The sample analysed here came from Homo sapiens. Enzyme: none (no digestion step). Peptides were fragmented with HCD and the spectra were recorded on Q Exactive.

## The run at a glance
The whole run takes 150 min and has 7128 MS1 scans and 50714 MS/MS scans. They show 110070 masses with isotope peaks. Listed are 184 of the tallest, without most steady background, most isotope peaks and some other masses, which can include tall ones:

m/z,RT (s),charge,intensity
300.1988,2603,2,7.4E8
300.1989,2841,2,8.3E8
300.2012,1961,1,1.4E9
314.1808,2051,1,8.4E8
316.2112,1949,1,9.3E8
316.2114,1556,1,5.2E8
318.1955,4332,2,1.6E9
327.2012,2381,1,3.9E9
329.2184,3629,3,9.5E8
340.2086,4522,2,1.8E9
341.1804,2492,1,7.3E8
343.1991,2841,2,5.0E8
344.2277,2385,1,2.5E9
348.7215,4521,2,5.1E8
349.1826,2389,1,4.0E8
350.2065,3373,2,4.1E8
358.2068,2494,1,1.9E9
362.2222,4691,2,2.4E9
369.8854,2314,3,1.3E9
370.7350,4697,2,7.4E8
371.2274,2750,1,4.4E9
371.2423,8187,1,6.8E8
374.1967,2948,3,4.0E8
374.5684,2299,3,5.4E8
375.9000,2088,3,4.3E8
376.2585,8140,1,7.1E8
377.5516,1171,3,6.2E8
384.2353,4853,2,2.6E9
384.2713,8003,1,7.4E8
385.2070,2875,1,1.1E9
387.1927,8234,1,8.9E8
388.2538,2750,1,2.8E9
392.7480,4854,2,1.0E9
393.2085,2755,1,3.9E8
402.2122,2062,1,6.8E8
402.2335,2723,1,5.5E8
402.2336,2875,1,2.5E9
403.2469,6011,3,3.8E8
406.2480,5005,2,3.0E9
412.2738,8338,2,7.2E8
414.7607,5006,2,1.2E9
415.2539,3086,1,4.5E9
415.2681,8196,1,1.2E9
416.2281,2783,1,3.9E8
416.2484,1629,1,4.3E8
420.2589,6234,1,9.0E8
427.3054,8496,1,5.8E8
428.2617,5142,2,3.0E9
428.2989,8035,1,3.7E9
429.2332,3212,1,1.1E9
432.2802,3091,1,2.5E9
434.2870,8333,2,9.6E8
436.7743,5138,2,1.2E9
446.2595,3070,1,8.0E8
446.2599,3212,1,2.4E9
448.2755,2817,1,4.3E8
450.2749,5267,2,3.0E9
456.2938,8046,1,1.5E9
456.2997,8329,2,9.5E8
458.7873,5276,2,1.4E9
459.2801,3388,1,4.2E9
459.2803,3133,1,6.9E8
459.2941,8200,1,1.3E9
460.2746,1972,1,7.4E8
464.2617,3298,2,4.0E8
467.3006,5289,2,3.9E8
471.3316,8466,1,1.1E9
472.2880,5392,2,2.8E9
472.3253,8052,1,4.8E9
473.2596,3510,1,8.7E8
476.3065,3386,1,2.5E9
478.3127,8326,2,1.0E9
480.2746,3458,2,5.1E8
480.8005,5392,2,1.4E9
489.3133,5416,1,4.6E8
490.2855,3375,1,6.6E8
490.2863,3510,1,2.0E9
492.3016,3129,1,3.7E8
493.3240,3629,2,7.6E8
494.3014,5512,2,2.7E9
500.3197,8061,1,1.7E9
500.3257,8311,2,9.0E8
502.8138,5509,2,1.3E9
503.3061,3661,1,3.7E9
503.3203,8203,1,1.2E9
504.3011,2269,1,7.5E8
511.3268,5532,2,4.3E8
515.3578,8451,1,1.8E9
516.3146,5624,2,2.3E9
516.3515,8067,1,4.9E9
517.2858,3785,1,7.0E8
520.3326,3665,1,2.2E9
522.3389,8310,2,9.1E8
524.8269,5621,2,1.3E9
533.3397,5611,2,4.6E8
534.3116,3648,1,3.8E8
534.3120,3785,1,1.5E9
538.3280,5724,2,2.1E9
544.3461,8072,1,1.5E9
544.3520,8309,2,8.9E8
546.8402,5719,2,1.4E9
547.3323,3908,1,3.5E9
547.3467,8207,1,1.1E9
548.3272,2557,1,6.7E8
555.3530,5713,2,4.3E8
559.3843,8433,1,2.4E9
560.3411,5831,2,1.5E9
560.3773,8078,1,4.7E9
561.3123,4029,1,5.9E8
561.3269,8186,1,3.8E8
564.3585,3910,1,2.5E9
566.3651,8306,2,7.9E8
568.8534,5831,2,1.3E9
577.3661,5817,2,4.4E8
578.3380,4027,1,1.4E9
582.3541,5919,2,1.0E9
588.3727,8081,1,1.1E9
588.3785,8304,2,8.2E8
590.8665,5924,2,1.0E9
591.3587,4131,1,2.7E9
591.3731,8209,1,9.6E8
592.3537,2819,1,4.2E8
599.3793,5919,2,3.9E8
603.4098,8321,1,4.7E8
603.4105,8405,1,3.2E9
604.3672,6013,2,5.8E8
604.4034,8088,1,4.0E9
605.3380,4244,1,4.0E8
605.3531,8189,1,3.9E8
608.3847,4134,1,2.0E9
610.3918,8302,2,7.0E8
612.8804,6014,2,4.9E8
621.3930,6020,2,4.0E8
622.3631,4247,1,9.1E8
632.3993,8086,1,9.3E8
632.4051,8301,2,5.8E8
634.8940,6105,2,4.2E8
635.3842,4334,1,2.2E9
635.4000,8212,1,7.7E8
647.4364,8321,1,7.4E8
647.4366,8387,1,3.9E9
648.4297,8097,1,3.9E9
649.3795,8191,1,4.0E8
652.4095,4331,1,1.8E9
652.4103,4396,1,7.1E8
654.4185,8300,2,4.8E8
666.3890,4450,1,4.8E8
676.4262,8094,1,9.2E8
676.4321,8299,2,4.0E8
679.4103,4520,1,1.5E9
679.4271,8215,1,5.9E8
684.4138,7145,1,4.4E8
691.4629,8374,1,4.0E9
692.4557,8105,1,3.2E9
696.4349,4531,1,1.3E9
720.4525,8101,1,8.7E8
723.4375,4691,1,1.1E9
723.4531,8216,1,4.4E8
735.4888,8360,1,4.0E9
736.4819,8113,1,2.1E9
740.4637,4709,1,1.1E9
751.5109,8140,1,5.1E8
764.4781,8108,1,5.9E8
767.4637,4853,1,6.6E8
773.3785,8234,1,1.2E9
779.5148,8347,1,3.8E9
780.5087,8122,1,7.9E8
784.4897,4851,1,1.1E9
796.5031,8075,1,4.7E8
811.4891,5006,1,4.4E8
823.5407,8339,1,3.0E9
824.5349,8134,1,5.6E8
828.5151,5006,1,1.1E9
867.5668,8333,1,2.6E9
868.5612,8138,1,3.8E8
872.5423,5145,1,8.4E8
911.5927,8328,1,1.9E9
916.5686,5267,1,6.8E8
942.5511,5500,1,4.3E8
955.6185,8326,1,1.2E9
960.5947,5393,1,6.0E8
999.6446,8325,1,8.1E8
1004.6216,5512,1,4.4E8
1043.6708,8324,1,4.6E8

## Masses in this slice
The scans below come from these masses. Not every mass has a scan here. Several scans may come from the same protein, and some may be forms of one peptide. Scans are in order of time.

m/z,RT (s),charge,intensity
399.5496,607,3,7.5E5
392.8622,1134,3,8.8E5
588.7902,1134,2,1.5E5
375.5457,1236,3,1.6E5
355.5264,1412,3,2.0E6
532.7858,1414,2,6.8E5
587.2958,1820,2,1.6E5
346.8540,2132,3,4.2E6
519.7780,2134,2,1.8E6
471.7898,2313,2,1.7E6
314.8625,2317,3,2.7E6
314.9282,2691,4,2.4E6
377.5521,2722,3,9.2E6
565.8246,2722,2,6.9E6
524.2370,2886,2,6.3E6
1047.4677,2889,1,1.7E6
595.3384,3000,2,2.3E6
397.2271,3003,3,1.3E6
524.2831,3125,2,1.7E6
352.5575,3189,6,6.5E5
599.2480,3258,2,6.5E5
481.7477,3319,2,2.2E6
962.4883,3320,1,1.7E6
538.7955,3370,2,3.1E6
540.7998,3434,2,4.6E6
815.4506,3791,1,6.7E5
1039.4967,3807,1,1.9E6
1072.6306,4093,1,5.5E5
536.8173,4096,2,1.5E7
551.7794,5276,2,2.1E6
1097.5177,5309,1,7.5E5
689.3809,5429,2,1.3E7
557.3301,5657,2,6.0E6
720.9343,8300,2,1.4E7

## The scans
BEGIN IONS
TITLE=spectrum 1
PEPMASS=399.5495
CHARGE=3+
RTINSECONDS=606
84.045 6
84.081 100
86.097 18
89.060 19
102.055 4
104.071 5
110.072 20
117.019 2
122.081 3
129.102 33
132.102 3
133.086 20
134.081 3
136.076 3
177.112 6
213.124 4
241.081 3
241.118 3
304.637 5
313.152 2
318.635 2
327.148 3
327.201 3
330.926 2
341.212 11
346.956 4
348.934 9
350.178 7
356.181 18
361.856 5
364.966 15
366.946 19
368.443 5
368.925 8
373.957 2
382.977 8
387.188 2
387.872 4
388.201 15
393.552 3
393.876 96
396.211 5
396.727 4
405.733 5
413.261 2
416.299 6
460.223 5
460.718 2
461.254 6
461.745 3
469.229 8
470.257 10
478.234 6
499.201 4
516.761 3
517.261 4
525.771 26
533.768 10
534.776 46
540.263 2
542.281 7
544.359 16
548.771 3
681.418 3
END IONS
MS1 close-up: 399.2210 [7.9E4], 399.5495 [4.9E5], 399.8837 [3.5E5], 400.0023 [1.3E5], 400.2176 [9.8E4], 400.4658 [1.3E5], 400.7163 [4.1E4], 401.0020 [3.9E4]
Call: KEEEHQRKL (very high, 99%)
From: Centrosomal protein CEP57L1 (CEP57L1, Q8IYX8)
Explained peaks:
84.081  immonium K-NH3
393.876  parent-NH3+++
534.776  y8++
525.771  y8-H2O++
110.072  immonium H
86.097  immonium L/I
544.359  y4
341.212  y5++
470.257  y7++
469.229  b7++
84.045  immonium E-H2O
416.299  y3
461.254  y7-H2O++
460.223  b7-H2O++
405.733  y6++
102.055  immonium E
499.201  b4-NH3
396.727  y6-H2O++
132.102  y1
393.552  parent-H2O+++
681.418  y5
327.148  b5++
461.745  y7-NH3++
241.118  b2-NH3
413.261  int. QRK
318.635  b5-NH3++
460.718  b7-NH3++
387.188  b3

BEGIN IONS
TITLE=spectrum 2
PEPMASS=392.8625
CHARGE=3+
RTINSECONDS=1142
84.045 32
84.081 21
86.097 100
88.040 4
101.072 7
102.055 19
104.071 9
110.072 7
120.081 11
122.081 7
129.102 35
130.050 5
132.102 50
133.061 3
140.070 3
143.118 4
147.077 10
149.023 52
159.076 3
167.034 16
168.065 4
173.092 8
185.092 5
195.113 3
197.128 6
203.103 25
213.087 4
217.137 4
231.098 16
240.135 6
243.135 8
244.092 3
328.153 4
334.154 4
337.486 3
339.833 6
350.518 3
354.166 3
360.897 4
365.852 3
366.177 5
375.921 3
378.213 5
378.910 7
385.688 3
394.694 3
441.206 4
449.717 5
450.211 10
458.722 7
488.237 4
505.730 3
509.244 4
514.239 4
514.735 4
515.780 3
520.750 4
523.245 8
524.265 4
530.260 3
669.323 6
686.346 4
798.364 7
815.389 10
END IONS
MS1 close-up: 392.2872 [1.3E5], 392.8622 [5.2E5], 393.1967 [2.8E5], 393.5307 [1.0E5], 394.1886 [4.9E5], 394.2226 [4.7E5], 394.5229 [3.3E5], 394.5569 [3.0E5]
Call: TEKEGKDQEL (very high, 99%)
From: Nuclear mitotic apparatus protein 1 (NUMA1, Q14980)
Explained peaks:
86.097  immonium L/I
132.102  y1
84.045  immonium E-H2O
203.103  a2
84.081  immonium K-NH3
102.055  immonium E
231.098  b2
450.211  b8-NH3++
523.245  b9++
243.135  y2-H2O
458.722  b8++
101.072  immonium Q
449.717  b8-H2O++
213.087  b2-H2O
514.735  b9-NH3++
488.237  b4
514.239  b9-H2O++
88.040  immonium D
394.694  b7++
385.688  b7-H2O++

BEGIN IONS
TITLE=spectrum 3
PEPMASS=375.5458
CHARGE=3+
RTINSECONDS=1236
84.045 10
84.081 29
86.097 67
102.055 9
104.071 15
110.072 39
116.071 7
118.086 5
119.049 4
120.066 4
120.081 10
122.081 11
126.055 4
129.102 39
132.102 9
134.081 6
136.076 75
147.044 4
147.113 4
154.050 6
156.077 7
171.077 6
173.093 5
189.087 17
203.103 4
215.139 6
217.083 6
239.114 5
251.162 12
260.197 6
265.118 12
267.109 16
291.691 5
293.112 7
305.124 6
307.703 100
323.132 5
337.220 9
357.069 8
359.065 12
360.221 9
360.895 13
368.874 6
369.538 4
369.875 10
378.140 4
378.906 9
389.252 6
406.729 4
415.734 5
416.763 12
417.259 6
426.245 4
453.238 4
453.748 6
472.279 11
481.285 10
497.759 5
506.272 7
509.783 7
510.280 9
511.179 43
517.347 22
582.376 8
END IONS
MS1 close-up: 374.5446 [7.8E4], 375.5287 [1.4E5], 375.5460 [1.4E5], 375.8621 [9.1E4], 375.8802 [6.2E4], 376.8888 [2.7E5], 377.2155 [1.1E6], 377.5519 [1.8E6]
Call: YEIHHGKKI (very high, 99%)
From: DnaJ homolog subfamily C member 10 (DNAJC10, Q8IXB1)
Explained peaks:
136.076  immonium Y
86.097  immonium L/I
110.072  immonium H
84.081  immonium K-NH3
416.763  y7++
265.118  a2
472.279  y8-H2O++
84.045  immonium E-H2O
481.285  y8++
369.875  parent-NH3+++
360.221  y6++
102.055  immonium E
132.102  y1
582.376  y5
293.112  b2
260.197  y2
291.691  y5++
369.538  parent-H2O+++

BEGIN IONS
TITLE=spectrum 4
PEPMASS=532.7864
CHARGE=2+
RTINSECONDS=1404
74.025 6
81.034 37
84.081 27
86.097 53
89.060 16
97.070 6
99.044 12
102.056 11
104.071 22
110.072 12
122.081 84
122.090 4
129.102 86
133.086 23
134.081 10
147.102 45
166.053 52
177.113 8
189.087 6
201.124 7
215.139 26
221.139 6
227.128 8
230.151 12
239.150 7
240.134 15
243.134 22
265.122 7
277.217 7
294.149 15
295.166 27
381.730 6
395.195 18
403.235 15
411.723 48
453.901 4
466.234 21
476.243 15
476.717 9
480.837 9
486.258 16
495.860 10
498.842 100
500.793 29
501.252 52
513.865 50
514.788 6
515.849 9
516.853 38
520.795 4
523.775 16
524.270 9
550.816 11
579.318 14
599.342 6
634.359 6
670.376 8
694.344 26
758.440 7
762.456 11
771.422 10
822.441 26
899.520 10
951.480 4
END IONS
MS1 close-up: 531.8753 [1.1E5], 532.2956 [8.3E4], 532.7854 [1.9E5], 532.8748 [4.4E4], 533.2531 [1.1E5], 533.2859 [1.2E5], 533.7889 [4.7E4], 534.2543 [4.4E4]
Call: LEKDIATKM(+15.99) (very high, 99%)
From: GATOR2 complex protein MIOS (MIOS, Q9NXC5)
Explained peaks:
86.097  immonium L/I
166.053  y1
411.723  y7++
84.081  immonium K-NH3
215.139  a2
822.441  y7
694.344  y6
243.134  b2
466.234  y4
395.195  y3
486.258  b4
523.775  parent-H2O++
294.149  y2
476.243  y8++
579.318  y5
230.151  y2-CH4SO
102.056  immonium E
899.520  b8
771.422  b7
524.270  parent-NH3++
670.376  b6
758.440  y7-CH4SO
599.342  b5
951.480  y8

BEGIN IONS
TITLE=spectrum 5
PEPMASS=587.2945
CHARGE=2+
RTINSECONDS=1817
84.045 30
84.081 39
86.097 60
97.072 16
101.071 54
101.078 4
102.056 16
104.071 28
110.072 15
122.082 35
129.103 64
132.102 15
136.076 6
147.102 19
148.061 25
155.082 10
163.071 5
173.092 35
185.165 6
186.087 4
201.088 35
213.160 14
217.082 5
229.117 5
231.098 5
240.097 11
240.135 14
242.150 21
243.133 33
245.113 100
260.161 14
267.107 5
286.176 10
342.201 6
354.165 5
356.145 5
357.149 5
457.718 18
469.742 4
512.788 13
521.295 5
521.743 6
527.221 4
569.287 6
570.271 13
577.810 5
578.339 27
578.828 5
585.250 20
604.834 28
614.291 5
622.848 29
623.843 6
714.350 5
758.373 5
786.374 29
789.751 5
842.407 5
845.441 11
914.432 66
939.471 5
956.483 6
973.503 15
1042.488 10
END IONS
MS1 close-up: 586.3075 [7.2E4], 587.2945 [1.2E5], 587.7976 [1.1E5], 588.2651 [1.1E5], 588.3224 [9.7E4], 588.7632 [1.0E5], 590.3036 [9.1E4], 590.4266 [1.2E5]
Call: AEQERTAQQL (very high, 99%)
From: Nuclear mitotic apparatus protein 1 (NUMA1, Q14980)
Explained peaks:
914.432  b8
86.097  immonium L/I
101.071  immonium Q
173.092  a2
201.088  b2
243.133  y2-NH3
84.045  immonium E-H2O
786.374  b7
242.150  y2-H2O
457.718  b8++
102.056  immonium E
132.102  y1
973.503  y8
260.161  y2
845.441  y7
1042.488  b9
521.743  b9++
956.483  y8-NH3
614.291  b5
758.373  a7

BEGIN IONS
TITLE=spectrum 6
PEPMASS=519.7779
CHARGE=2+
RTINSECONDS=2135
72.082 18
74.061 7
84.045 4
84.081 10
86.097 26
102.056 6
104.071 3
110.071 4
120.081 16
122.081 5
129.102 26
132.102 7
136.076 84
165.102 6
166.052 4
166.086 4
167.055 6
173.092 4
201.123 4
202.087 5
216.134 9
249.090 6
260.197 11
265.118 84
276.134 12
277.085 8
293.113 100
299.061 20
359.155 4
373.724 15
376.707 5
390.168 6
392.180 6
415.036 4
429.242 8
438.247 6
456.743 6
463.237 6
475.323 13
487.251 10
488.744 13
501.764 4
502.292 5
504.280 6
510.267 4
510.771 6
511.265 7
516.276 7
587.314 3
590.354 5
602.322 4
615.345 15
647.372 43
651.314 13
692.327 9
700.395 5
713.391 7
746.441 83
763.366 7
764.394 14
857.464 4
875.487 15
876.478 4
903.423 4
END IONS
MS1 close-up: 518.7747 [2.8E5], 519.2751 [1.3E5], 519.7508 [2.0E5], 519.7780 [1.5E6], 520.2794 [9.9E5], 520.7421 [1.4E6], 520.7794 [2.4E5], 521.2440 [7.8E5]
Call: YEVGDSKKL (very high, 99%)
From: Cold shock domain-containing protein E1 (CSDE1, O75534)
Explained peaks:
293.113  b2
136.076  immonium Y
265.118  a2
746.441  y7
647.372  y6
86.097  immonium L/I
72.082  immonium V
373.724  y7++
875.487  y8
475.323  y4
260.197  y2
84.081  immonium K-NH3
216.134  int. SK
429.242  y8-H2O++
132.102  y1
511.265  parent-NH3++
392.180  b3
510.771  parent-H2O++
102.056  immonium E
438.247  y8++
590.354  y5
359.155  int. VGDS
84.045  immonium E-H2O

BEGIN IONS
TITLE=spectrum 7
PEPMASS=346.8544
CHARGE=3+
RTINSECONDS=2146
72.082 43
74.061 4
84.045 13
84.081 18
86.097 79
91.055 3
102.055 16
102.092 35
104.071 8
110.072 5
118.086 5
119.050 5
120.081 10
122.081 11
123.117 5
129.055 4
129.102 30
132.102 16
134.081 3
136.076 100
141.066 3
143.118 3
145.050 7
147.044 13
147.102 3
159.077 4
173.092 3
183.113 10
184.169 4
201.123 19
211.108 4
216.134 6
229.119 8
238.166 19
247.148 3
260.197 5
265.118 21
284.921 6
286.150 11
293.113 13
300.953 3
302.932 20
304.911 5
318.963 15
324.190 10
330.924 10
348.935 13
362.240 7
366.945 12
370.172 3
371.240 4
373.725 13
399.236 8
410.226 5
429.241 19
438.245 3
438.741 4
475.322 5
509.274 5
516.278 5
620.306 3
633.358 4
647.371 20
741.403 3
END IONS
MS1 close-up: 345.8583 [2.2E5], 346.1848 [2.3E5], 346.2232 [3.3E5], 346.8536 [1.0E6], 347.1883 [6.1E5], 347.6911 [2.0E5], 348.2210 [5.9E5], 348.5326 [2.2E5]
Same neutral mass as scan 6, in a different charge state and at about the same time. Shared peaks include scan 6's b2, y1, y2, y4, y6, y7++ and y8++.
Call: YEVGDSKKL (very high, 99%)
From: Cold shock domain-containing protein E1 (CSDE1, O75534)
Explained peaks:
136.076  immonium Y
86.097  immonium L/I
72.082  immonium V
265.118  a2
647.371  y6
238.166  y4++
201.123  int. EV-CO
429.241  y8-H2O++
84.081  immonium K-NH3
132.102  y1
102.055  immonium E
373.725  y7++
293.113  b2
84.045  immonium E-H2O
324.190  y6++
229.119  int. EV
216.134  int. SK
475.322  y4
260.197  y2
211.108  int. EV-H2O
438.245  y8++

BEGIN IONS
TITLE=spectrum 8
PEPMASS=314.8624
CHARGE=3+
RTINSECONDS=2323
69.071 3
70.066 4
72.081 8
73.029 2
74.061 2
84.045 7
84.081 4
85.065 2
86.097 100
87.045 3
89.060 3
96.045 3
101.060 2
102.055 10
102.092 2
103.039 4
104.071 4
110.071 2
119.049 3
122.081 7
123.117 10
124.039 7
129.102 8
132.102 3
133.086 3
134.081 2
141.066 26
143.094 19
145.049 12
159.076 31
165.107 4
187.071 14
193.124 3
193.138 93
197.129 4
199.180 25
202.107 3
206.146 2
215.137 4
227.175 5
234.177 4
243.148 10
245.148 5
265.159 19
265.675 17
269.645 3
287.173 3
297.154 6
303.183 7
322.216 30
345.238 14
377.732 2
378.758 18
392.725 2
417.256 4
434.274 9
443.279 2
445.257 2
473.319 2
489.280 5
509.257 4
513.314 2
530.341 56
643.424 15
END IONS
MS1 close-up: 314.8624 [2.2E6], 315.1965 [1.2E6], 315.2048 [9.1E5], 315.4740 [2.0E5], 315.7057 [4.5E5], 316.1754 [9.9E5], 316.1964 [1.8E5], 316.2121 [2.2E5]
Call: GEIIGKRGI (very high, 99%)
From: ATP synthase F(0) complex subunit g, mitochondrial (ATP5MG, O75964)
Explained peaks:
86.097  immonium L/I
530.341  y5
159.076  a2
322.216  y6++
199.180  int. II-CO
378.758  y7++
265.675  y5++
643.424  y6
187.071  b2
102.055  immonium E
434.274  y8-H2O++
84.045  immonium E-H2O
227.175  int. II
84.081  immonium K-NH3
132.102  y1
473.319  y4
443.279  y8++
377.732  b7++
513.314  y5-NH3

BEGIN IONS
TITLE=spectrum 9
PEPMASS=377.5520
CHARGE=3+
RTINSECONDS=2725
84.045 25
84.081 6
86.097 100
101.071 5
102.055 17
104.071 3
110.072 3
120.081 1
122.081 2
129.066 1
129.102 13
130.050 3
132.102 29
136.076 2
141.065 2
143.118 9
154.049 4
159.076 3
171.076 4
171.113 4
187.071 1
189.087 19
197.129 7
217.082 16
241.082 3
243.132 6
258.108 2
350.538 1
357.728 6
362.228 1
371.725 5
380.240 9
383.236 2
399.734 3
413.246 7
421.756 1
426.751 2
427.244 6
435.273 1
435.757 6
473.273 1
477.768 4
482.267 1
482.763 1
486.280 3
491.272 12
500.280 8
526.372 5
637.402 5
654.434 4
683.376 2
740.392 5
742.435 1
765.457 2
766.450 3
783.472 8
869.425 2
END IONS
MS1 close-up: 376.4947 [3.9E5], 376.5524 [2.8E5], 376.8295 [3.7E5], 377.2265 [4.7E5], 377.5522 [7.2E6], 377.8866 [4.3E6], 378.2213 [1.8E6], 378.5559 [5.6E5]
Call: SEKKVGIQEL (very high, 98%)
From: Ribosome production factor 1 (RPF1, Q9H9Y2)
Explained peaks:
86.097  immonium L/I
132.102  y1
84.045  immonium E-H2O
189.087  a2
102.055  immonium E
217.082  b2
491.272  b9-H2O++
143.118  int. GI-CO
500.280  b9++
435.757  b8++
243.132  y2-H2O
84.081  immonium K-NH3
427.244  b8-NH3++
101.071  immonium Q
371.725  b7++
171.113  int. GI
258.108  int. QE
426.751  b8-H2O++
473.273  b4

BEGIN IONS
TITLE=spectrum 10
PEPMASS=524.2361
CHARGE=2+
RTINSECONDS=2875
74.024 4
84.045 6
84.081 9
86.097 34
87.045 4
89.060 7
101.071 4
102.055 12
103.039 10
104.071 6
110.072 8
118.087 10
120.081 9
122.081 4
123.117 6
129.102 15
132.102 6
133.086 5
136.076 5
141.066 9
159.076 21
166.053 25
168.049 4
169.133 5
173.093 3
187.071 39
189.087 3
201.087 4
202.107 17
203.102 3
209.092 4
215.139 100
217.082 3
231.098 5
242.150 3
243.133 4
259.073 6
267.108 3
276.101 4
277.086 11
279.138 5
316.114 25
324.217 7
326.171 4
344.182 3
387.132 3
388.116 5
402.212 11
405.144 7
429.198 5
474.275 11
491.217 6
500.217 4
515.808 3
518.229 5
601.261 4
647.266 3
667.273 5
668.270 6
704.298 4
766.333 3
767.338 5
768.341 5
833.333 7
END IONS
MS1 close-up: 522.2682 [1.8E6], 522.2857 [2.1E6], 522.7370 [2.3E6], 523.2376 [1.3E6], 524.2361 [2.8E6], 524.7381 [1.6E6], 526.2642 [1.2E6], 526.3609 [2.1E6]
Call: GEELQM(+15.99)EPV (very high, 99%)
From: Prenylated Rab acceptor protein 1 (RABAC1, Q9UI14)
Explained peaks:
215.139  y2
187.071  b2
86.097  immonium L/I
316.114  b3
159.076  a2
102.055  immonium E
277.086  int. M(+15.99)E
118.087  y1
833.333  b7
405.144  int. QM(+15.99)E
259.073  int. M(+15.99)E-H2O
84.045  immonium E-H2O
491.217  y4
518.229  int. ELQM(+15.99)
429.198  b4
601.261  y5-H2O
326.171  y3-H2O
276.101  int. QM(+15.99)
101.071  immonium Q
243.133  int. EL
704.298  b6
344.182  y3
242.150  int. LQ
387.132  int. QM(+15.99)E-H2O

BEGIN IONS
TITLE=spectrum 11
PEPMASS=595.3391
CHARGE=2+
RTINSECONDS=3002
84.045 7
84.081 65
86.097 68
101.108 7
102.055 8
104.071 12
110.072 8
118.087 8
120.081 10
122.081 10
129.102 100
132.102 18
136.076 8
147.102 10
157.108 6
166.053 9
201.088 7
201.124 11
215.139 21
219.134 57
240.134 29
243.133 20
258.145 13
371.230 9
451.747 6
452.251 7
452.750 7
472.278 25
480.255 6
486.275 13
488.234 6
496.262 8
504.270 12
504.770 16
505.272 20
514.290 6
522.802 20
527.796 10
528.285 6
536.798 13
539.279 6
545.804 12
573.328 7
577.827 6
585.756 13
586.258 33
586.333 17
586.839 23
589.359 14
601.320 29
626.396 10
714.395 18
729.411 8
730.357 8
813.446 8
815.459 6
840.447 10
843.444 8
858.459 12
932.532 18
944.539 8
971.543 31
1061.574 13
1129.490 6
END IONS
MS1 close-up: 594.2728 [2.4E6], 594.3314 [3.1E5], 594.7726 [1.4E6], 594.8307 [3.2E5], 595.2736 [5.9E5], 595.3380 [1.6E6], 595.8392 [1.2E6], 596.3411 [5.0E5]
Call: KETEIKEITV (very high, 99%)
From: Hyaluronan mediated motility receptor (HMMR, O75330)
Explained peaks:
86.097  immonium L/I
84.081  immonium K-NH3
219.134  y2
971.543  b8
601.320  b5
240.134  b2-H2O
472.278  int. TEIK
586.839  parent-H2O++ isotope
932.532  y8
586.333  parent-H2O++
589.359  y5
486.275  b8++
536.798  b9++
1061.574  y9
258.145  b2
858.459  b7
201.124  y2-H2O
527.796  b9-H2O++
840.447  b7-H2O
371.230  int. EIK
118.087  y1
102.055  immonium E
729.411  b6
84.045  immonium E-H2O
573.328  a5
101.108  a1
528.285  b9-NH3++
488.234  b4

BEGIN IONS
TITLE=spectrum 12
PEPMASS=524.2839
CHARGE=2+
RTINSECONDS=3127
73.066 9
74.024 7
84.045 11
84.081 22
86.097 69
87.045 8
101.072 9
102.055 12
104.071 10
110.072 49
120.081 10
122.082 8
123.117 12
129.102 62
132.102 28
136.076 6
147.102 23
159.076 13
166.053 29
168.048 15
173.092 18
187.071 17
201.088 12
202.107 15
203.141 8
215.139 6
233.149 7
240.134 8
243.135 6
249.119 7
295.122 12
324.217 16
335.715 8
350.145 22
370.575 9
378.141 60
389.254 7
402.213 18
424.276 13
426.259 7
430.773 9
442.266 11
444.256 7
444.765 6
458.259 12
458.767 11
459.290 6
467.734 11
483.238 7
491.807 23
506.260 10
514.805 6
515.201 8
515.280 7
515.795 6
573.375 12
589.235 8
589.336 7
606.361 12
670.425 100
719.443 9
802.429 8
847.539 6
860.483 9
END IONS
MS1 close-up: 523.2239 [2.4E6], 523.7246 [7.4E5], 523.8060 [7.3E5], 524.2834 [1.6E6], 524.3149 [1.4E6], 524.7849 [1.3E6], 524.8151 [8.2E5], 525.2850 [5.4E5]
Call: (-17.03)-QEHPAIRTL (very high, 99%)
From: Ran-binding protein 6 (RANBP6, O60518)
Explained peaks:
670.425  y6
86.097  immonium L/I
378.141  b3
110.072  immonium H
132.102  y1
350.145  a3
102.055  immonium E
573.375  y5
84.045  a1
101.072  immonium Q
335.715  y6++
389.254  y3
515.280  parent-H2O++
233.149  y2
215.139  y2-H2O
Probable second peptide in the scan: AEKLFKQAL, 2+, precursor 524.31. Ions: b2 201.088, y2 203.141, b4 442.266, y4 459.290, b5 589.336, y5 606.361, y6 719.443, y7 847.539

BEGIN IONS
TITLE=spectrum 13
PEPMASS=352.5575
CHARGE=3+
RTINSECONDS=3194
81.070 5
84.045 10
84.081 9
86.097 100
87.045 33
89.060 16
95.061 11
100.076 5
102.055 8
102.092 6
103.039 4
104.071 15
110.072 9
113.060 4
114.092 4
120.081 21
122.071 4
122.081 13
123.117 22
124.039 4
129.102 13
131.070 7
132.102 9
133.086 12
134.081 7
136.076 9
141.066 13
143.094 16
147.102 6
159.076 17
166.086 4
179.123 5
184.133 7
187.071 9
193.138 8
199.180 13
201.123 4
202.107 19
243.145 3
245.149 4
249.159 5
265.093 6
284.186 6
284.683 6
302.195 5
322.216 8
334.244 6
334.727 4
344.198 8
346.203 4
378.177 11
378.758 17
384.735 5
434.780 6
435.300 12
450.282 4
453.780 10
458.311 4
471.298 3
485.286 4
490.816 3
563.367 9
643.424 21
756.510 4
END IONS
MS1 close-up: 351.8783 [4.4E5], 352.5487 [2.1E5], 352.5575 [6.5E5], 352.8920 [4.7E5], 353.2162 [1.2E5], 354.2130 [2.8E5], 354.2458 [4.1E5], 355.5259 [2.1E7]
Compared with scan 8, this peptide measures about 113.09 Da heavier. The peaks in common include that scan's b2 and y1. Shifted by that mass, divided by the ion's charge: that scan's y5 to 643.424 (y6 here), y5++ to 322.216 (y6++ here), y6 to 756.510 (y7 here), y6++ to 378.758 (y7++ here), y7++ to 435.300 (y8++ here).
Call: GEIIGKRGII (high, 95%)
From: ATP synthase F(0) complex subunit g, mitochondrial (ATP5MG, O75964)
Explained peaks:
86.097  immonium L/I
643.424  y6
378.758  y7++
159.076  a2
435.300  y8++
84.045  immonium E-H2O
453.780  b9-H2O++
84.081  immonium K-NH3
132.102  y1
187.071  b2
102.055  immonium E
322.216  y6++
756.510  y7
114.092  y1-H2O
458.311  y4
490.816  y9-H2O++

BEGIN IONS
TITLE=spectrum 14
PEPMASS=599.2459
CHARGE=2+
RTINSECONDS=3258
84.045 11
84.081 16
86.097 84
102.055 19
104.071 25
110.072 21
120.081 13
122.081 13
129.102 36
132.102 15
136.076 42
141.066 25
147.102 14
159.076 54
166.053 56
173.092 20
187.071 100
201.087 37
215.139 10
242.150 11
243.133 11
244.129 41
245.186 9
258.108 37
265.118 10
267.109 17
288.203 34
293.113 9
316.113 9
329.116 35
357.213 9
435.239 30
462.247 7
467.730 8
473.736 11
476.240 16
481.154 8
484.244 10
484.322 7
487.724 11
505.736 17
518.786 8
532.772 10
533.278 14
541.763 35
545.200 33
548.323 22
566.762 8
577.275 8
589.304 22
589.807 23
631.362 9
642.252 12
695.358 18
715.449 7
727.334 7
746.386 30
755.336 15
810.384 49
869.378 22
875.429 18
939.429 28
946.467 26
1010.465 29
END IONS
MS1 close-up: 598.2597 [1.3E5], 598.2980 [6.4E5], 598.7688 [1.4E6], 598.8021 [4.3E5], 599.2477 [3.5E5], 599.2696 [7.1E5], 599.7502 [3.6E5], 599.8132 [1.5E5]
Call: HEYDPINYM(+15.99) (very high, 99%)
From: E3 ubiquitin-protein ligase RBBP6 (RBBP6, Q7Z6E9)
Explained peaks:
86.097  immonium L/I
166.053  y1
136.076  immonium Y
329.116  y2
545.200  b4
869.378  b7
110.072  immonium H
102.055  immonium E
267.109  b2
755.336  b6
642.252  b5
84.045  immonium E-H2O
265.118  y2-CH4SO

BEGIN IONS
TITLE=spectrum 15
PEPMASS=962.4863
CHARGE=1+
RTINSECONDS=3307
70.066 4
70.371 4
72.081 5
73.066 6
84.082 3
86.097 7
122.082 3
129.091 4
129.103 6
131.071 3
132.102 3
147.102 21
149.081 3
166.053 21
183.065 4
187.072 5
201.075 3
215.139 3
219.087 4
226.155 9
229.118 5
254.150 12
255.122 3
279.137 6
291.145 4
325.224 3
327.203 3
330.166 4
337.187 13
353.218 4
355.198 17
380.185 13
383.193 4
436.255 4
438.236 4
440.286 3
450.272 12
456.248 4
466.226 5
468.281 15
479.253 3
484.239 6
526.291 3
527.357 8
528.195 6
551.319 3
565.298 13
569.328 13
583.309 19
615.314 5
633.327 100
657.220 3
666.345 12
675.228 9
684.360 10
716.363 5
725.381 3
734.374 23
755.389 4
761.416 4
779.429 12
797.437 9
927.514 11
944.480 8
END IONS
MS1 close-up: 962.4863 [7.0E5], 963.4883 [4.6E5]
Call: VETPGVTIM(+15.99) (very high, 99%)
From: PAN2-PAN3 deadenylation complex catalytic subunit PAN2 (PAN2, Q504Q3)
Explained peaks:
633.327  y6
734.374  y7
166.053  y1
583.309  b6
355.198  int. TPGV
468.281  int. PGVTI
565.298  b6-H2O
380.185  y3
569.328  y6-CH4SO
779.429  b8-H2O
666.345  b7-H2O
254.150  int. PGV
684.360  b7
797.437  b8
944.480  parent-H2O
86.097  immonium L/I
279.137  y2
484.239  b5
229.118  b2
72.081  immonium V
466.226  b5-H2O
615.314  y6-H2O
716.363  y7-H2O
456.248  a5
330.166  b3
70.066  immonium P
215.139  y2-CH4SO
479.253  y4

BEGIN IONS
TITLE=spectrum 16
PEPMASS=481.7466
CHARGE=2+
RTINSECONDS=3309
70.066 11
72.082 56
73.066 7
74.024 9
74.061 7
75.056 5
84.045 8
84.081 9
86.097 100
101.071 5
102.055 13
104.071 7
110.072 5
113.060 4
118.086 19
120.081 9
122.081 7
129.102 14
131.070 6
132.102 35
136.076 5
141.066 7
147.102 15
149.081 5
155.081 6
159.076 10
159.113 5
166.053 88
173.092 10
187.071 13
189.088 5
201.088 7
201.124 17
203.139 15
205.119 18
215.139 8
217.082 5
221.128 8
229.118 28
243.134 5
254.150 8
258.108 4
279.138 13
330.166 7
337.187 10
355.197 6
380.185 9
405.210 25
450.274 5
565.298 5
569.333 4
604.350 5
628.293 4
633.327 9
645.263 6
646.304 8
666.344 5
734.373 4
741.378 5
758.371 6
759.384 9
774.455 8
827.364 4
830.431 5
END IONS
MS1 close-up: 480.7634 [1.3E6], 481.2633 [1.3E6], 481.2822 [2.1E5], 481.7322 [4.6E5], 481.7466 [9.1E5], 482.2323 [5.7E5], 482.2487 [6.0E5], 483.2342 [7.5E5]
Same neutral mass as scan 15, in a different charge state and at about the same time. Shared peaks include that scan's b2, b3, y1, y2, y3, y6 and y7.
Call: VETPGVTIM(+15.99) (very high, 99%)
From: PAN2-PAN3 deadenylation complex catalytic subunit PAN2 (PAN2, Q504Q3)
Explained peaks:
86.097  immonium L/I
166.053  y1
72.082  immonium V
229.118  b2
201.124  a2
279.138  y2
102.055  immonium E
70.066  immonium P
633.327  y6
380.185  y3
84.045  immonium E-H2O
254.150  int. PGV
215.139  y2-CH4SO
74.061  immonium T
330.166  b3
355.197  int. TPGV
155.081  int. PG
666.344  b7-H2O
565.298  b6-H2O
734.373  y7

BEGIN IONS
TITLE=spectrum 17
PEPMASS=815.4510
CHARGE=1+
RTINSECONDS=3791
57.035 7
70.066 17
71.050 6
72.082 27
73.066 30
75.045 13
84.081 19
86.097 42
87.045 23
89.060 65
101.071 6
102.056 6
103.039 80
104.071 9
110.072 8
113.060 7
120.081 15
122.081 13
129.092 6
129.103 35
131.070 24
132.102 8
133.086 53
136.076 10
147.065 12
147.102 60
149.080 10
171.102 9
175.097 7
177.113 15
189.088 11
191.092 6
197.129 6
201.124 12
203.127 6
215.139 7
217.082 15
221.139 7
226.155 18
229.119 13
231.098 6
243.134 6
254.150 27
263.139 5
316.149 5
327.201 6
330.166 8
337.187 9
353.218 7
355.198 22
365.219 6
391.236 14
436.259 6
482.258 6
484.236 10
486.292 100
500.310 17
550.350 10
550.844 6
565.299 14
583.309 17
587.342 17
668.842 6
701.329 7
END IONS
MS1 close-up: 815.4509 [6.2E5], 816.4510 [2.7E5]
Relative to scan 16, the neutral mass is about 147.03 Da lighter. Recurring here: scan 16's b2 and b3. Shifted by that mass: that scan's y2 to 132.102 (y1 here), y6 to 486.292 (y5 here), y7 to 587.342 (y6 here).
Call: VETPGVTI (very high, 98%)
From: PAN2-PAN3 deadenylation complex catalytic subunit PAN2 (PAN2, Q504Q3)
Explained peaks:
486.292  y5
86.097  immonium L/I
254.150  int. PGV
72.082  immonium V
355.198  int. TPGV
587.342  y6
70.066  immonium P
583.309  b6
565.299  b6-H2O
229.119  b2
201.124  a2
484.236  b5
330.166  b3
132.102  y1
215.139  y2-H2O
102.056  immonium E

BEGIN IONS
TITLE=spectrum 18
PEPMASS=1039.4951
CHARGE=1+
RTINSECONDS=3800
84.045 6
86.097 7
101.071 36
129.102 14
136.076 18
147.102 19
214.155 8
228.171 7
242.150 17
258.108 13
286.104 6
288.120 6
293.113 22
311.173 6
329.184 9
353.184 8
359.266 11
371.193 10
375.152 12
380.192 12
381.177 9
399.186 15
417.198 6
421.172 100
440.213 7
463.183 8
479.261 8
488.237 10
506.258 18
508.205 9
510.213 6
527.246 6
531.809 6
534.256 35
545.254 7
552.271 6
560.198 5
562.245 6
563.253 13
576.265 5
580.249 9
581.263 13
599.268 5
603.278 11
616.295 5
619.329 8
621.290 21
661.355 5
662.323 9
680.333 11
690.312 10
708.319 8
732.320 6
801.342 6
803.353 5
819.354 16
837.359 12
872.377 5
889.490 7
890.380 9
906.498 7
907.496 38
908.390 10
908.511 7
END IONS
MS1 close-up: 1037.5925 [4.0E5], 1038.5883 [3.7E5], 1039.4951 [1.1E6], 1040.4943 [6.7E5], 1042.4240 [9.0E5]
Call: YEQLSSEAL (very high, 99%)
From: Large ribosomal subunit protein uL16 (RPL10, P27635) (or a close relative)
Explained peaks:
421.172  b3
101.071  immonium Q
534.256  b4
293.113  b2
621.290  b5
136.076  immonium Y
506.258  a4
819.354  b7-H2O
375.152  int. SSEA
837.359  b7
603.278  b5-H2O
371.193  int. EQL
488.237  y5-H2O
690.312  b6-H2O
908.390  b8
890.380  b8-H2O
329.184  int. QLS
708.319  b6
619.329  y6
353.184  int. EQL-H2O
86.097  immonium L/I
288.120  int. SEA
311.173  int. QLS-H2O
84.045  immonium E-H2O
417.198  int. LSSE

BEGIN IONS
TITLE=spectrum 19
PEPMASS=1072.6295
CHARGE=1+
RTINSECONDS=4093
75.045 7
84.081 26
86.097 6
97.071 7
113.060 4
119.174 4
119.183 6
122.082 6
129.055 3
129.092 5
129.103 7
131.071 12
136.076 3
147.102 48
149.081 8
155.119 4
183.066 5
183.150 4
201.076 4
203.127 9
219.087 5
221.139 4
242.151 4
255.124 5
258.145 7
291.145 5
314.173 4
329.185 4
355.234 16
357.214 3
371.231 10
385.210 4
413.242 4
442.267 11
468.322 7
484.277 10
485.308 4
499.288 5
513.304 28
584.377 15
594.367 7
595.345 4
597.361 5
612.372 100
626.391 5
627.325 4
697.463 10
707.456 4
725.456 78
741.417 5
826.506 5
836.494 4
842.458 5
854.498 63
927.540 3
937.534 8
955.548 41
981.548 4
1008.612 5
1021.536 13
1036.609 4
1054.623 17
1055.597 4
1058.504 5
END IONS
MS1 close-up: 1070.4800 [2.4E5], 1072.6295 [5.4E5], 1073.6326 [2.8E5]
Call: KEIAAVIETV (very high, 99%)
From: COMM domain-containing protein 6 (COMMD6, Q7Z4G1)
Explained peaks:
612.372  b6
725.456  b7
854.498  b8
955.548  b9
513.304  b5
84.081  immonium K-NH3
1054.623  parent-H2O
355.234  int. IAAV
584.377  a6
442.267  b4
697.463  a7
371.231  b3
937.534  b9-H2O
594.367  b6-H2O
258.145  b2
86.097  immonium L/I
826.506  a8
1055.597  parent-NH3
385.210  int. EIAA
485.308  a5
595.345  b6-NH3
242.151  int. AAV
314.173  int. EIA
836.494  b8-H2O
413.242  int. AVIE

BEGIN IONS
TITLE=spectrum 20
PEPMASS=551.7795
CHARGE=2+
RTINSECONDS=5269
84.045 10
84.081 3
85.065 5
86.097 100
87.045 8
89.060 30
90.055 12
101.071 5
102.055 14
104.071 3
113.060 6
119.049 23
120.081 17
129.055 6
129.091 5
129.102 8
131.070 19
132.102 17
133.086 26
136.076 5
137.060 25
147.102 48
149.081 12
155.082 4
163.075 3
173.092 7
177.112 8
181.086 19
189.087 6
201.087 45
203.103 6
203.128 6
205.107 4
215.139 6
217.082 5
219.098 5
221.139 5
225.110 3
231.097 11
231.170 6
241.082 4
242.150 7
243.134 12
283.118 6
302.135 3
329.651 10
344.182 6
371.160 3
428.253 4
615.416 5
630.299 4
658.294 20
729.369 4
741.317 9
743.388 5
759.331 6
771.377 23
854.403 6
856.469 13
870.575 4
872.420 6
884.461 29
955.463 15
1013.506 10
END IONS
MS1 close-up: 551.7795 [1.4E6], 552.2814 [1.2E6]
Call: (-17.03)-QEFNRLLEA (very high, 98%)
From: Lysine-specific histone demethylase 1A (KDM1A, O60341)
Explained peaks:
86.097  immonium L/I
201.087  y2-H2O
884.461  b7
771.377  b6
658.294  b5
120.081  immonium F
102.055  immonium E
856.469  a7
90.055  y1
1013.506  b8
84.045  a1
329.651  b5++
101.071  immonium Q
219.098  y2
743.388  a6
241.082  b2
630.299  a5

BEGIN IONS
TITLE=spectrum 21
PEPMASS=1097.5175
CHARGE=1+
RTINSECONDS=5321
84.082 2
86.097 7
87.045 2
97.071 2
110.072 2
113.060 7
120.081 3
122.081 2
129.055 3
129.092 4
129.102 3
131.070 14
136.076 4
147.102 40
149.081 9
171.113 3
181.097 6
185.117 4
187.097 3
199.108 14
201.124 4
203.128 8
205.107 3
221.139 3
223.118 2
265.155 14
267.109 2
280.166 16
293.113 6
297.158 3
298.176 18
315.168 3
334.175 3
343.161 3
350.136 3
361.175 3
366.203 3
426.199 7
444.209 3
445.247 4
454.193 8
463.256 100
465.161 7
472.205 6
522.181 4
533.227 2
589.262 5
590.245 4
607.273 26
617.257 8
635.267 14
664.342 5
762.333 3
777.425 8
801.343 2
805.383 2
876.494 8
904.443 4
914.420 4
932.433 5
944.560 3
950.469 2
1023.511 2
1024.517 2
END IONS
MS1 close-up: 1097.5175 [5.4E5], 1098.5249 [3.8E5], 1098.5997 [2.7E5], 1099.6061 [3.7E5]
Call: YEGDGIPTVF (very high, 99%)
From: Bifunctional phosphoribosylaminoimidazole carboxylase/phosphoribosylaminoimidazole succinocarboxamide synthetase (PAICS, P22234)
Explained peaks:
463.256  y4
607.273  a6
298.176  int. PTV
280.166  int. PTV-H2O
635.267  b6
265.155  y2
617.257  b6-H2O
86.097  immonium L/I
465.161  b4
293.113  b2
932.433  b9
914.420  b9-H2O
522.181  b5
904.443  a9
445.247  y4-H2O
136.076  immonium Y
120.081  immonium F
343.161  int. GDGI
366.203  y3
350.136  b3

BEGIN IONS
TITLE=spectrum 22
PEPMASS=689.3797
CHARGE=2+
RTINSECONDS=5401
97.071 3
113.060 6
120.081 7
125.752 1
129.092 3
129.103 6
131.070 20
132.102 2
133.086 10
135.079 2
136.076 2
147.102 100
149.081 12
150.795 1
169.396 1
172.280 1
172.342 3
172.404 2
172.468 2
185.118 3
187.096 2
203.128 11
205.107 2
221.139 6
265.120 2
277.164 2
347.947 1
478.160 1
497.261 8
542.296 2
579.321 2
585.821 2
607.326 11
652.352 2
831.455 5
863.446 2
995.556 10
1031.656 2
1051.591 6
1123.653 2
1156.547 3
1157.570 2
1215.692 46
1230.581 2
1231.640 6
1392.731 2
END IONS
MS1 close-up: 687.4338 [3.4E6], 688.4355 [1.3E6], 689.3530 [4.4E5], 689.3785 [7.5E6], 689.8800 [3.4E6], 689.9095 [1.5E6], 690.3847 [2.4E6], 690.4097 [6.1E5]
Call: unassigned

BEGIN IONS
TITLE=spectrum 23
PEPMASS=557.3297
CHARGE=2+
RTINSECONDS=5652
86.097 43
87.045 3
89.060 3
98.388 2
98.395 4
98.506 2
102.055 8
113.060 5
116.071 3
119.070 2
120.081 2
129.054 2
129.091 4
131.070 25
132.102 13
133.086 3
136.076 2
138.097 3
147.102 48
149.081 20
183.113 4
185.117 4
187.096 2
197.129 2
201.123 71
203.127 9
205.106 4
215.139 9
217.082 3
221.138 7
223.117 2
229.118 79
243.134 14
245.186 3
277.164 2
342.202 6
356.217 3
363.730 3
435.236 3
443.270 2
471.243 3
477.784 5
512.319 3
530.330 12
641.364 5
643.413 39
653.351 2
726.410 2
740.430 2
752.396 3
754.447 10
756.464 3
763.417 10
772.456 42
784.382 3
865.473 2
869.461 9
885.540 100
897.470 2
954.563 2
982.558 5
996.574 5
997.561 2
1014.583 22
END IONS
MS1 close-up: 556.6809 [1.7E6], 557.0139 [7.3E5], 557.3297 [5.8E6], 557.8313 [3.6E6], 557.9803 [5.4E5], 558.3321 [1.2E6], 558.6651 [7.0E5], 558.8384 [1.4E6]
Call: VELEIRELL (very high, 99%)
From: Elongation factor Tu, mitochondrial (TUFM, P49411)
Explained peaks:
885.540  y7
229.118  b2
201.123  a2
86.097  immonium L/I
772.456  y6
643.413  y5
1014.583  y8
243.134  int. EL
132.102  y1
530.330  y4
754.447  y6-H2O
215.139  int. EL-CO
102.055  immonium E
342.202  b3
996.574  y8-H2O
982.558  b8
471.243  b4
356.217  y3-H2O
245.186  y2
435.236  b7++
512.319  y4-H2O
997.561  y8-NH3
740.430  b6
954.563  a8
443.270  y7++

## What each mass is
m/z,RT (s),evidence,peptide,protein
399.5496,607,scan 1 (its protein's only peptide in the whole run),KEEEHQRKL,CEP57L1 (rests on one peptide)
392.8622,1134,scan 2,TEKEGKDQEL,NUMA1
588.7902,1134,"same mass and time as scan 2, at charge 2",TEKEGKDQEL,NUMA1
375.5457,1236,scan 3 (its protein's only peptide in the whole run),YEIHHGKKI,DNAJC10 (rests on one peptide)
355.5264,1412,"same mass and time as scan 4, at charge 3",LEKDIATKM(+15.99),MIOS
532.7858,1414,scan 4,LEKDIATKM(+15.99),MIOS
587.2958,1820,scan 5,AEQERTAQQL,NUMA1
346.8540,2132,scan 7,YEVGDSKKL,CSDE1
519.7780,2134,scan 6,YEVGDSKKL,CSDE1
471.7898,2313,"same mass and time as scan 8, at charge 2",GEIIGKRGI,ATP5MG
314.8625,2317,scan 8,GEIIGKRGI,ATP5MG
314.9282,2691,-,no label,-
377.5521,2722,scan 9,SEKKVGIQEL,RPF1
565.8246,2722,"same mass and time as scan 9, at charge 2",SEKKVGIQEL,RPF1
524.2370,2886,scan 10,GEELQM(+15.99)EPV,RABAC1
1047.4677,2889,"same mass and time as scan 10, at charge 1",GEELQM(+15.99)EPV,RABAC1
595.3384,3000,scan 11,KETEIKEITV,HMMR
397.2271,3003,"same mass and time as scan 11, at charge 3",KETEIKEITV,HMMR
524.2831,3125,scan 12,(-17.03)-QEHPAIRTL,RANBP6
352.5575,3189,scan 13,GEIIGKRGII,ATP5MG
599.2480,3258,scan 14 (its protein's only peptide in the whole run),HEYDPINYM(+15.99),RBBP6 (rests on one peptide)
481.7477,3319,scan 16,VETPGVTIM(+15.99),PAN2
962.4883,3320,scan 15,VETPGVTIM(+15.99),PAN2
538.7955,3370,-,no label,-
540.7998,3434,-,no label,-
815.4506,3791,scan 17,VETPGVTI,PAN2
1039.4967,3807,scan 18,YEQLSSEAL,RPL10 (or a close relative)
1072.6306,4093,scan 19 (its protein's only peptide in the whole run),KEIAAVIETV,COMMD6 (rests on one peptide)
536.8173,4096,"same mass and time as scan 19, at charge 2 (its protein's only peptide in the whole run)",KEIAAVIETV,COMMD6 (rests on one peptide)
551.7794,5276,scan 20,(-17.03)-QEFNRLLEA,KDM1A
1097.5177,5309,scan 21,YEGDGIPTVF,PAICS
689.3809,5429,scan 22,no label,-
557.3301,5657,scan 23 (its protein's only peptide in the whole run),VELEIRELL,TUFM (rests on one peptide)
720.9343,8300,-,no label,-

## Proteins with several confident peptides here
- Scans 2 and 5: 2 peptides of Nuclear mitotic apparatus protein 1 (NUMA1, Q14980). These scans cover residues 1057-1066 and 1417-1426 of its 2115 residues.
- Scans 8 and 13: 2 peptides of ATP synthase F(0) complex subunit g, mitochondrial (ATP5MG, O75964). These scans cover residues 90-99 of its 103 residues.
- Scans 15, 16 and 17: 2 peptides of PAN2-PAN3 deadenylation complex catalytic subunit PAN2 (PAN2, Q504Q3). These scans cover residues 194-202 of its 1202 residues.